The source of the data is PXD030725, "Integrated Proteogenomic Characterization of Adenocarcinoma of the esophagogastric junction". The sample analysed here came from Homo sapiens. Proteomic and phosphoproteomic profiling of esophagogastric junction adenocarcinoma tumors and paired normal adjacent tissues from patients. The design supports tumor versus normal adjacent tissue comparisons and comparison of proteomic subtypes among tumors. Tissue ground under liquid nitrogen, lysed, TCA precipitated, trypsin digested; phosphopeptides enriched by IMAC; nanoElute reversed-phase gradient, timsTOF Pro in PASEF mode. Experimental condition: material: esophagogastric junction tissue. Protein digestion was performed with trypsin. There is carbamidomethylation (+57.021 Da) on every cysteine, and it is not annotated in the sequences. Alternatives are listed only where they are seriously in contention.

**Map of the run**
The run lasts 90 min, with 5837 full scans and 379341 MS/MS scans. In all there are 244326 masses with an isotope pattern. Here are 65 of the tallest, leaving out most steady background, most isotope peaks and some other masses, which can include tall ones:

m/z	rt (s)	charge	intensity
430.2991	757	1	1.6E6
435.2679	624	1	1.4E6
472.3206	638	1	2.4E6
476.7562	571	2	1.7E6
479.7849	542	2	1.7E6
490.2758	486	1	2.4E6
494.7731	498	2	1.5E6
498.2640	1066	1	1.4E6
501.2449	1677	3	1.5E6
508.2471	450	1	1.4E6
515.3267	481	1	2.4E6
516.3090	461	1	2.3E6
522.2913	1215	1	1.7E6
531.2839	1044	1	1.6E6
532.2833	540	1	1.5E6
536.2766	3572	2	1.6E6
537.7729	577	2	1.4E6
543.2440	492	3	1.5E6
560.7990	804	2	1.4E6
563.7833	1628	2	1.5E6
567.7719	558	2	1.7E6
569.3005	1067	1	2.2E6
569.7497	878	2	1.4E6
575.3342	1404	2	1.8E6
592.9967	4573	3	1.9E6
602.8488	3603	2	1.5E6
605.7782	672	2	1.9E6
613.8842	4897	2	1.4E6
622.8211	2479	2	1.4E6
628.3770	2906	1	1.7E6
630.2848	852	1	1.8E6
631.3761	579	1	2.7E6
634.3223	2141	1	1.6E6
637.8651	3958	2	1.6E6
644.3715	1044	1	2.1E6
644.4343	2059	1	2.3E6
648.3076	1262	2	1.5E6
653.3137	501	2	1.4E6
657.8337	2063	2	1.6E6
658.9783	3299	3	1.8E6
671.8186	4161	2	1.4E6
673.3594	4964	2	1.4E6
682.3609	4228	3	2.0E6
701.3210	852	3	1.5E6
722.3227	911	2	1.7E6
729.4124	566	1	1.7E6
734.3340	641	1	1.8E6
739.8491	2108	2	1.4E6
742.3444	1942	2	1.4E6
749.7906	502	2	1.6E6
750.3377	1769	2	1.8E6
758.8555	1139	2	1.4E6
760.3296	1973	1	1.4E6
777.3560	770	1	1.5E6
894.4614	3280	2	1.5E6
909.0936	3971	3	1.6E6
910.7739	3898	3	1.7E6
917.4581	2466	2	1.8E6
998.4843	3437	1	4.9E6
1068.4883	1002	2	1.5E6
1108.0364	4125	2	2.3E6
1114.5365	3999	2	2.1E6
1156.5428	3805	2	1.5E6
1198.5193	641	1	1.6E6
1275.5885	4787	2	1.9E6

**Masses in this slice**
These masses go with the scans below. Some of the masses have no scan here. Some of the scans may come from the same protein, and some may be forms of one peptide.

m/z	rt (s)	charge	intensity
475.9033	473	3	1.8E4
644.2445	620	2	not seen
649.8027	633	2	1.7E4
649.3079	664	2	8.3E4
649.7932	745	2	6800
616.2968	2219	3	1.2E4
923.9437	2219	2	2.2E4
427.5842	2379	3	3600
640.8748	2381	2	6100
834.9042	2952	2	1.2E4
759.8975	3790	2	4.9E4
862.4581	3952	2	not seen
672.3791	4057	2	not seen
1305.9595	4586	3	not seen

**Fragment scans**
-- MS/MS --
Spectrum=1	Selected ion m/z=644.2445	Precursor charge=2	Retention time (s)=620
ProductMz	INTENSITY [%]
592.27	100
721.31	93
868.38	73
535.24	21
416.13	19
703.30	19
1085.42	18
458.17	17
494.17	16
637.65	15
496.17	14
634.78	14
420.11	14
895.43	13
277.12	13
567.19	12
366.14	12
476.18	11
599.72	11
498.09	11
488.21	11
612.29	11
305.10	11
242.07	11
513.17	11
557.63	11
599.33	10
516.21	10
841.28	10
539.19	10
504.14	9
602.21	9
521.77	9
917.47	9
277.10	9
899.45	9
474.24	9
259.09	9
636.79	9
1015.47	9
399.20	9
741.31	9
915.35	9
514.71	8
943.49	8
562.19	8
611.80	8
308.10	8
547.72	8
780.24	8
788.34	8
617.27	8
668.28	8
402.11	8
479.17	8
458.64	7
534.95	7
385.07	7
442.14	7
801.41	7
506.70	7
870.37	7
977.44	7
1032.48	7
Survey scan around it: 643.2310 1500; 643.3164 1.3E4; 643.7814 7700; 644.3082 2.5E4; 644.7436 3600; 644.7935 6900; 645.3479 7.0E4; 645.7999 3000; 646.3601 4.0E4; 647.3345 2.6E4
Call: DSGCFEGSESGR
Confidence: 0.99
Peak labels: y6 = 592.27; y7 = 721.31; y8 = 868.38; y5 = 535.24; y7-H2O = 703.30; y10 = 1085.42; int GCFE = 494.17; b4 = 420.11; int FE = 277.12; b5 = 567.19; b3-H2O = 242.07; a5 = 539.19; y9^2 = 514.71; b4-H2O = 402.11

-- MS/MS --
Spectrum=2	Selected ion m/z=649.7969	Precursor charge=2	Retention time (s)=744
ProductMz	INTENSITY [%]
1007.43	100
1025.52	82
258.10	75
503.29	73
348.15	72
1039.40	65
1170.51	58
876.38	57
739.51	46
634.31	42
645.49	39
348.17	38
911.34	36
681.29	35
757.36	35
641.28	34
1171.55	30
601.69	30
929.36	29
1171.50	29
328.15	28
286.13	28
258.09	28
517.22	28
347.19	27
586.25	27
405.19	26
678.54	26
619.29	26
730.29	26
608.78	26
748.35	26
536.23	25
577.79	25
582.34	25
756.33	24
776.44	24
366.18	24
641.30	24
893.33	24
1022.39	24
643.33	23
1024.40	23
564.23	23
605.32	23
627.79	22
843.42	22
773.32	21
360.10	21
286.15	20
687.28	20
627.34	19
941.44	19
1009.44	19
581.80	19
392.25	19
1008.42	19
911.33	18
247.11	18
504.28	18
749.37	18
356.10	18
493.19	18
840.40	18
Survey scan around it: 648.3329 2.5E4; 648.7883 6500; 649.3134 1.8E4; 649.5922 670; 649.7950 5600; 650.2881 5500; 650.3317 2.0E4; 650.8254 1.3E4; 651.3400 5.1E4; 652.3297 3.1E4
Call: KYMEEN(+0.98)DQLK
Confidence: 0.98
Peak labels: y8 = 1007.43; y4 = 503.29; b8 = 1039.40; y9 = 1170.51; y7 = 876.38; b7 = 911.34; b5 = 681.29; precursor-NH3^2 = 641.28; b3-H2O = 405.19; b7-H2O = 893.33; b8-NH3 = 1022.39; int EN(+0.98)D = 360.10

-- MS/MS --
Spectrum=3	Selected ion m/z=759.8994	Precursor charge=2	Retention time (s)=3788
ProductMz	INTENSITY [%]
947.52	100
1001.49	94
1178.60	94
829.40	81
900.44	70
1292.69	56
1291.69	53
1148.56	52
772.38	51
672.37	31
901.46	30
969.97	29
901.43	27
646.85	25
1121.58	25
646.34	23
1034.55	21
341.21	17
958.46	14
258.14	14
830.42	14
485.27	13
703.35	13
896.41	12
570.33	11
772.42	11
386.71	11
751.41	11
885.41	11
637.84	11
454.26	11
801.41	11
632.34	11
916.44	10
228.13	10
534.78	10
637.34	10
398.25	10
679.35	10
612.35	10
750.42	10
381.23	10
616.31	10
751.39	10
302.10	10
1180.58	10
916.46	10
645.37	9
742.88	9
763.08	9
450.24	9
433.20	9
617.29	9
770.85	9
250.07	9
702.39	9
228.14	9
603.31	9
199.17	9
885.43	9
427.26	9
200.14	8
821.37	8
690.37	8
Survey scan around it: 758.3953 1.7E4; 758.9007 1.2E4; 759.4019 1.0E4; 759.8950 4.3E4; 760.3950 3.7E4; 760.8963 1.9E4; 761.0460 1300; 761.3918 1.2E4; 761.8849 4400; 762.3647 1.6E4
Call: NIIGSSPVADFSAIK
Confidence: 0.70
Next best: none of these 0.30
Peak labels: y9 = 947.52; y12 = 1178.60; y13 M+1 = 1292.69; y13 = 1291.69; y13^2 M+1 = 646.85; y11 = 1121.58; y13^2 = 646.34; y10 = 1034.55; b3 = 341.21; int IGS = 258.14; b5 = 485.27; y7 = 751.41; y13-NH3^2 = 637.84; b2 = 228.13; y13-H2O^2 = 637.34; b4 = 398.25; b8-H2O = 750.42; a2 = 200.14

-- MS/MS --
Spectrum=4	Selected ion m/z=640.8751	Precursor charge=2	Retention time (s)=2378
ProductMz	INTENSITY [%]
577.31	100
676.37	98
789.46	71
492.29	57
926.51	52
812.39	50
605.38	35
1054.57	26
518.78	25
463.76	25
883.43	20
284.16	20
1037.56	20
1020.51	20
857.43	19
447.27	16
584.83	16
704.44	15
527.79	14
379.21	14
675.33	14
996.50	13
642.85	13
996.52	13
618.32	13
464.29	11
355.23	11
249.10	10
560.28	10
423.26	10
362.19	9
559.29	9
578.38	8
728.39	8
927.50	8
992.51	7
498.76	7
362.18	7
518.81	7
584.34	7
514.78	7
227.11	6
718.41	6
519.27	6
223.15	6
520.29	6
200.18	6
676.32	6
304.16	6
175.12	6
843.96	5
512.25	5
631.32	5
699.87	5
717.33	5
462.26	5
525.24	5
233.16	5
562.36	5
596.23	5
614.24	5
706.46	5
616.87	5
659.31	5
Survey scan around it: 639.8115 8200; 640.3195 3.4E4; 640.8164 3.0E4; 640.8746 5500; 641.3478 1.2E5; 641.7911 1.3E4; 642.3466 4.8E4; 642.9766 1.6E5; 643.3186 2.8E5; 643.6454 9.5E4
Call: IIQHLVPASFR
Confidence: 0.99
Peak labels: y5 = 577.31; y6 = 676.37; y7 = 789.46; b4 = 492.29; y8 = 926.51; b5 = 605.38; y9 = 1054.57; y9-H2O^2 = 518.78; y8^2 = 463.76; y9-NH3 = 1037.56; int HLVP = 447.27; b6 = 704.44; y9^2 = 527.79; int IQH = 379.21; a4 = 464.29; b3 = 355.23; y5-NH3 = 560.28; y5-H2O = 559.29; y10^2 = 584.34; y9-NH3^2 = 519.27; y1 = 175.12

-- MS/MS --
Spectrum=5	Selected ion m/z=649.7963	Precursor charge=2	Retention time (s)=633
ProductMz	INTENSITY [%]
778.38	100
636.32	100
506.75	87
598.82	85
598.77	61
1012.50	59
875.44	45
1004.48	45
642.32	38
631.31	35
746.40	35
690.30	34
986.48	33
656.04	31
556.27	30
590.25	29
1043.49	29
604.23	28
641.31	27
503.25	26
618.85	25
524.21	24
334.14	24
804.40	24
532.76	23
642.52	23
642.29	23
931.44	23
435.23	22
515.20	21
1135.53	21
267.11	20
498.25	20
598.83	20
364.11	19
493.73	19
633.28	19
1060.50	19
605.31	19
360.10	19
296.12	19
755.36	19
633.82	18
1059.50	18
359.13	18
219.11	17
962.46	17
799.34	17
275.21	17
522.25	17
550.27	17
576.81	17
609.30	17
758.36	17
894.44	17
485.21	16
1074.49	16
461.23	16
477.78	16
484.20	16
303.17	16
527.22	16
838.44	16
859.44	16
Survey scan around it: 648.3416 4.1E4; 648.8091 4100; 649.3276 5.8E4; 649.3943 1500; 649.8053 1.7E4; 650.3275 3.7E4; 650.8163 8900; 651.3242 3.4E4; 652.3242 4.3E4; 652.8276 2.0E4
Call: YMEEN(+0.98)DQLKK
Confidence: 0.45
Next best: YMEENDQ(+0.98)LKK 0.20; none of these 0.35
The fragments leave the site open.
Peak labels for the first candidate: y7 = 875.44; y8 = 1004.48; y6 = 746.40; y8-H2O = 986.48; y9 = 1135.53; a2 = 267.11; y8-H2O^2 = 493.73; y2 = 275.21

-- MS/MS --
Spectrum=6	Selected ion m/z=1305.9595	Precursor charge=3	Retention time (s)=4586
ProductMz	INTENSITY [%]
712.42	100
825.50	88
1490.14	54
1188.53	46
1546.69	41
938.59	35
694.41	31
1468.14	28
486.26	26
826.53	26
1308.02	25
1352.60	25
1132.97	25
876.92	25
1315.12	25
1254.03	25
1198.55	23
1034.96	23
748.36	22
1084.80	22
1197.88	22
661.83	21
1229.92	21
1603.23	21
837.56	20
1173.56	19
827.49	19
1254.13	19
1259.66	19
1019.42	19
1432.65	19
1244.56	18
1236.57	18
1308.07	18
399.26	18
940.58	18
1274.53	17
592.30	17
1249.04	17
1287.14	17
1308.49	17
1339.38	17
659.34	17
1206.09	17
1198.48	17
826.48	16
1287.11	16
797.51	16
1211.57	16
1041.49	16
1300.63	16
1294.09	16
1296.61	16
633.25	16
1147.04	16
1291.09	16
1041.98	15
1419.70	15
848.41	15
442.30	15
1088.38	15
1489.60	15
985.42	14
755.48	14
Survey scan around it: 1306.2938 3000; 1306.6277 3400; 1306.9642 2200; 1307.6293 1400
Call: LLTAAELLLDYDTGSEEAEEGAESSQEPVAHTVSEPK
Confidence: 0.60
Next best: none of these 0.40
Peak labels: b7 = 712.42; b8 = 825.50; b9 = 938.59; b7-H2O = 694.41; y17^2 = 876.92; y14^2 = 748.36; b4 = 399.26; a8 = 797.51; y20^2 = 1041.49; y16^2 = 848.41

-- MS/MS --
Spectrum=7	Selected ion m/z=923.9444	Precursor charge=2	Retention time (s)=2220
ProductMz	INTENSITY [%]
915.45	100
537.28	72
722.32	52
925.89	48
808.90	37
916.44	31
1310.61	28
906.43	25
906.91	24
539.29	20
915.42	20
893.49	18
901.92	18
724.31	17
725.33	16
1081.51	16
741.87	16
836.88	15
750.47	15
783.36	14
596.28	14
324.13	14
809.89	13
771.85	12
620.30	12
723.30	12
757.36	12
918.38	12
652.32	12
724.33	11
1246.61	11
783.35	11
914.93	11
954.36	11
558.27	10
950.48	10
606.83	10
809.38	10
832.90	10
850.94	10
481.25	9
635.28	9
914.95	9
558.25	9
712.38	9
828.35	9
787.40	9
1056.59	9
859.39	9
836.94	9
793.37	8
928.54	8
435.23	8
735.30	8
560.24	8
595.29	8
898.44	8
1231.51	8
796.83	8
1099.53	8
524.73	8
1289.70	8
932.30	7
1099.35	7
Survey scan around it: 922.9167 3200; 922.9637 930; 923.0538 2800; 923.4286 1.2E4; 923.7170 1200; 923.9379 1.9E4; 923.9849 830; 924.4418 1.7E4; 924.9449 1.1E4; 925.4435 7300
Call: ETHLNELNIMDPQHR
Confidence: 0.98
Peak labels: y4 = 537.28; y13^2 = 808.90; b11 = 1310.61; precursor-NH3^2 = 915.42; b14^2 = 836.88; y6 = 783.36; y5 = 652.32; b6 = 724.33; precursor-H2O^2 = 914.93; b4 = 481.25; y5-NH3 = 635.28; b5 = 595.29

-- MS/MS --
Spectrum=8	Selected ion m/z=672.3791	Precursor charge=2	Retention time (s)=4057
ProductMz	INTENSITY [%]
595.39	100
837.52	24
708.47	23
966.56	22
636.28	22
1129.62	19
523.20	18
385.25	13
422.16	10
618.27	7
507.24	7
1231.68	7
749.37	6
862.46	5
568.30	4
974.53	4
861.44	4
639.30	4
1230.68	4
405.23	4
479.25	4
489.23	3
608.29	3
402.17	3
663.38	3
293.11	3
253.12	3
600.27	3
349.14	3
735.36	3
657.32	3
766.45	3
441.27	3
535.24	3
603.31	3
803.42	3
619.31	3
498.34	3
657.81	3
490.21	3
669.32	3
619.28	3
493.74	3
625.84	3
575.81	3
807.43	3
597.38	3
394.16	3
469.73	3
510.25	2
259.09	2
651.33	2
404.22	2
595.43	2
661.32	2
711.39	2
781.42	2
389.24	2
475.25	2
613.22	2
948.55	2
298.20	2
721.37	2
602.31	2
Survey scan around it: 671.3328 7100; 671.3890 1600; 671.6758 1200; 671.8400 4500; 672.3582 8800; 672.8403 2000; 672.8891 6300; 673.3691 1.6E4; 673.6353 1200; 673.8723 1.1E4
Call: ITYEEIPLPIR
Confidence: 0.99
Peak labels: y5 = 595.39; y7 = 837.52; y6 = 708.47; y8 = 966.56; b5 = 636.28; y9 = 1129.62; int TYEE = 523.20; y3 = 385.25; int YEE = 422.16; b5-H2O = 618.27; b4 = 507.24; b6 = 749.37; y10 = 1230.68; a4 = 479.25; b4-H2O = 489.23; a5 = 608.29; precursor-H2O^2 = 663.38; int YEEI = 535.24; y4 = 498.34; int TYE = 394.16; int EE = 259.09; y8-H2O = 948.55; y5^2 = 298.20; a6 = 721.37

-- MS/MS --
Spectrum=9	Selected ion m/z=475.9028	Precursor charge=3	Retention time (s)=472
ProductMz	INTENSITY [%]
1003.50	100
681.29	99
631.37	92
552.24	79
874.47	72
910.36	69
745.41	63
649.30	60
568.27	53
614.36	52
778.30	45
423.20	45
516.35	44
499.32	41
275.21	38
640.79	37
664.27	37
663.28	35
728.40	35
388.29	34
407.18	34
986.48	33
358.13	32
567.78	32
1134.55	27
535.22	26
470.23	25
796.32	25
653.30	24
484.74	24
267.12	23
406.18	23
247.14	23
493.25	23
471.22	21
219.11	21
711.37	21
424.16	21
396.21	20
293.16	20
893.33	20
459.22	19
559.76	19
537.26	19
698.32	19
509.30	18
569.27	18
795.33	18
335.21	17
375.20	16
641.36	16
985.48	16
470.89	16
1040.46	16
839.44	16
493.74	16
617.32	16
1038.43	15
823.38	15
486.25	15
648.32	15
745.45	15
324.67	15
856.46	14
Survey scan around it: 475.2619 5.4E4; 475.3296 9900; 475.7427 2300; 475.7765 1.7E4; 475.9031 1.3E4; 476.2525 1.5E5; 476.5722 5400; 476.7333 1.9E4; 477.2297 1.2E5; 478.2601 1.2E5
Compared with scan 2, the neutral mass is about 127.11 Da heavier. The peaks in common include scan 2's b5. Moved by the same mass: scan 2's b7 to 1038.43 (b8 here), y7 to 1003.50 (y8 here), y8 to 1134.55 (y9 here).
Call: KYMEENDQLKK
Confidence: 0.99
Peak labels: y8 = 1003.50; b5 = 681.29; y5 = 631.37; b4 = 552.24; y7 = 874.47; b7 = 910.36; y6 = 745.41; y10^2 = 649.30; y5-NH3 = 614.36; b6-NH3 = 778.30; b3 = 423.20; y4 = 516.35; y4-NH3 = 499.32; y2 = 275.21; y10-NH3^2 = 640.79; b5-NH3 = 664.27; b5-H2O = 663.28; y6-NH3 = 728.40; y3 = 388.29; y8-NH3 = 986.48; int NDQ = 358.13; y9^2 = 567.78; y9 = 1134.55; b4-NH3 = 535.22; precursor-NH3^3 = 470.23; a5 = 653.30; b3-NH3 = 406.18; y8-H2O^2 = 493.25; b7-NH3 = 893.33; b6 = 795.33; y8-H2O = 985.48; y8-NH3^2 = 493.74; b8 = 1038.43; y7-H2O = 856.46

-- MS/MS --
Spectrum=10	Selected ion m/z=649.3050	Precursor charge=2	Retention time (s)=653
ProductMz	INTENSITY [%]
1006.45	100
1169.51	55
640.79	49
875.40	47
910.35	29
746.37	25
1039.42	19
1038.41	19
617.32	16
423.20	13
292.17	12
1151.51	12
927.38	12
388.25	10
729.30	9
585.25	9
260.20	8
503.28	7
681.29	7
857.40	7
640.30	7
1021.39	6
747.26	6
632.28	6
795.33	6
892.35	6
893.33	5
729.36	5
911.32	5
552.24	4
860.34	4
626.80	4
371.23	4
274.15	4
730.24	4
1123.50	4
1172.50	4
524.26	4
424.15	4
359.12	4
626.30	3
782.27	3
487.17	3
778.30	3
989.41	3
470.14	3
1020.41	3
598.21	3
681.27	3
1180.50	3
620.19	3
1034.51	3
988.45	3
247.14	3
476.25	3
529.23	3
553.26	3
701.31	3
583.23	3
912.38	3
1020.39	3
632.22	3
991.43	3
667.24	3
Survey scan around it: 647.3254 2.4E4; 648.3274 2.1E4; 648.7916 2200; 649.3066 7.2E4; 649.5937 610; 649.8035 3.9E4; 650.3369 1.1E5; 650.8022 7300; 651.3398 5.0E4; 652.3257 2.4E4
Relative to scan 2, this peptide measures about 0.98 Da lighter. The peaks in common include that scan's b5 and y4. Moved by the same mass: that scan's b7 to 910.35, b8 to 1038.41, y7 to 875.40, y8 to 1006.45, y9 to 1169.51.
Call: KYMEENDQLK
Confidence: 0.99
Peak labels: y8 = 1006.45; y9 = 1169.51; precursor-NH3^2 = 640.79; y7 = 875.40; b7 = 910.35; y6 = 746.37; b8 M+1 = 1039.42; b8 = 1038.41; y5 = 617.32; b3 = 423.20; b2 = 292.17; b9 = 1151.51; y3 = 388.25; y9^2 = 585.25; y2 = 260.20; y4 = 503.28; b5 = 681.29; y7-H2O = 857.40; precursor-H2O^2 = 640.30; b8-NH3 = 1021.39; b6 = 795.33; b7-H2O = 892.35; b7-NH3 = 893.33; b4 = 552.24; y3-NH3 = 371.23; b2-H2O = 274.15; a9 = 1123.50; int END = 359.12; b6-NH3 = 778.30; y8-NH3 = 989.41; b8-H2O = 1020.41; y8-H2O = 988.45

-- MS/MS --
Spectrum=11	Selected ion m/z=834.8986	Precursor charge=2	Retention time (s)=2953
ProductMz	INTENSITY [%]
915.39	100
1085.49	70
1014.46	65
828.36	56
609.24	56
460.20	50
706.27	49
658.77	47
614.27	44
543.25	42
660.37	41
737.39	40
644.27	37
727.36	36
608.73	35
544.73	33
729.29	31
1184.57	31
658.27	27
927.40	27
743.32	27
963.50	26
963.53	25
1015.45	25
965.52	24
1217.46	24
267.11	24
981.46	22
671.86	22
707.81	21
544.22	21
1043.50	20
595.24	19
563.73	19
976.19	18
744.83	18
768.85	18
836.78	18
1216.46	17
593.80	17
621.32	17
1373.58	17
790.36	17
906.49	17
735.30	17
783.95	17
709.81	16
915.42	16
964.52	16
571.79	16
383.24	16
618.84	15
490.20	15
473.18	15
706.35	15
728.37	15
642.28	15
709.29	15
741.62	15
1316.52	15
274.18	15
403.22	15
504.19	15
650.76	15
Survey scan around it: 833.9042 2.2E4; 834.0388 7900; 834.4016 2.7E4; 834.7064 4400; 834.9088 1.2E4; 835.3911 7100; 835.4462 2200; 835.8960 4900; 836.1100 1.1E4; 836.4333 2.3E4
Call: TDKDMDGFVSGLEVR
Confidence: 0.90
Peak labels: b4 = 460.20; b6 = 706.27; y6 = 660.37; y9 = 963.53; y8 = 906.49; y3 = 403.22

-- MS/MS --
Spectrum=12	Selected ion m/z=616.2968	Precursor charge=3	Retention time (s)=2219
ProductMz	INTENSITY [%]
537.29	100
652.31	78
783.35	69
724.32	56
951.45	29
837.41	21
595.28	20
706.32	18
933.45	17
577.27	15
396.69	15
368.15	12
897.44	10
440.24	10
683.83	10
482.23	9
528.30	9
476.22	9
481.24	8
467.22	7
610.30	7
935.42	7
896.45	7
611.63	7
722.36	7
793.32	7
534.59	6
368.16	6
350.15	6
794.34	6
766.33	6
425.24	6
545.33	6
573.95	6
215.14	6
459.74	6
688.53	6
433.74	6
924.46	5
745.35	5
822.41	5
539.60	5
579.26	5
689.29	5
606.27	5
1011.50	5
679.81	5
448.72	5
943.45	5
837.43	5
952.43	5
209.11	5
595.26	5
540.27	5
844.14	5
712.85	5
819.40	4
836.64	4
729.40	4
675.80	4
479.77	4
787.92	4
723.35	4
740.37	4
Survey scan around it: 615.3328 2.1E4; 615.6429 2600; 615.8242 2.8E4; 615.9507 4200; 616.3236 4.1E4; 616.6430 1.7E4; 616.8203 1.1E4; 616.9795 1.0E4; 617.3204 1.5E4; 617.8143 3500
Same neutral mass as scan 7, in a different charge state and at about the same time. The peaks in common include that scan's b4, b5, b6, y4, y5 and y6.
Call: ETHLNELNIMDPQHR
Confidence: 0.99
Peak labels: y4 = 537.29; y5 = 652.31; y6 = 783.35; b6 = 724.32; b8 = 951.45; b7 = 837.41; b5 = 595.28; b6-H2O = 706.32; b8-H2O = 933.45; b5-H2O = 577.27; y3 = 440.24; y11^2 = 683.83; b8^2 = 476.22; b4 = 481.24; b8-H2O^2 = 467.22; precursor-H2O^3 = 610.30; b3-H2O = 350.15; y6-NH3 = 766.33; y13^3 = 539.60; y7^2 = 448.72; b7-H2O = 819.40; y12^2 = 740.37

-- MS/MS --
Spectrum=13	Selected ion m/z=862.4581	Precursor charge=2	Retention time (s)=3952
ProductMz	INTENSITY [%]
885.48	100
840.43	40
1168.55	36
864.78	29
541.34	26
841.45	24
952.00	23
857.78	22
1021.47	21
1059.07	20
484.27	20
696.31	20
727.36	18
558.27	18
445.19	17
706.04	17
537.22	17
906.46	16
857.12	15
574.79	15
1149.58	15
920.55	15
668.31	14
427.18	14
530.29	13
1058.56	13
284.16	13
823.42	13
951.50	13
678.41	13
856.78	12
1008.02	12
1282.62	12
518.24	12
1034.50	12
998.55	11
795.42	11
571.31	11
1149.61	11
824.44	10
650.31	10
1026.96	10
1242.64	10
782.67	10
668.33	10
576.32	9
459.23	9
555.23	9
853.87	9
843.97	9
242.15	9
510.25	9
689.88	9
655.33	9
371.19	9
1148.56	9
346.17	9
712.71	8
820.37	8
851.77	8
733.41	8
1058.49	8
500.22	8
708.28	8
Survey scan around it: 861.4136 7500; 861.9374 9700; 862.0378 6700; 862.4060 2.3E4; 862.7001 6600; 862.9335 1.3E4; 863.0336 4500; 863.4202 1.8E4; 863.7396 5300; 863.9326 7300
Call: none found

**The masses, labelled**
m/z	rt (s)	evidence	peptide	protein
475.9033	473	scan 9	KYMEENDQLKK	BCAP31
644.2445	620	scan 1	DSGCFEGSESGR	SASH3
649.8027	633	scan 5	YMEEN(+0.98)DQLKK (only a guess)	BCAP31, if the peptide is right
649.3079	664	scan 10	KYMEENDQLK	BCAP31
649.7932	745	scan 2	KYMEEN(+0.98)DQLK	BCAP31
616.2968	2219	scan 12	ETHLNELNIMDPQHR	SASH3
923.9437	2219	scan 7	ETHLNELNIMDPQHR	SASH3
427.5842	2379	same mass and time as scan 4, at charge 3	IIQHLVPASFR	MCMBP
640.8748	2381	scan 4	IIQHLVPASFR	MCMBP
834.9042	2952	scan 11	TDKDMDGFVSGLEVR	EPS15
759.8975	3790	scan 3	NIIGSSPVADFSAIK (uncertain)	EPS15, if the peptide is right
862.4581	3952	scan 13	unknown	-
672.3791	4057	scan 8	ITYEEIPLPIR	CLN5
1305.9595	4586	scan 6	LLTAAELLLDYDTGSEEAEEGAESSQEPVAHTVSEPK (uncertain)	SASH3, if the peptide is right

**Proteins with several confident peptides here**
- Scans 1, 7 and 12: 2 peptides of SAM and SH3 domain-containing protein 3 (SASH3, O75995). These scans cover residues 289-303 and 348-359 of its 380 residues. Scan 6 may belong here too.
- Scans 2, 9 and 10: 2 peptides of B-cell receptor-associated protein 31 (BCAP31, P51572). These scans cover residues 149-159 of its 246 residues. Scan 5 may belong here too.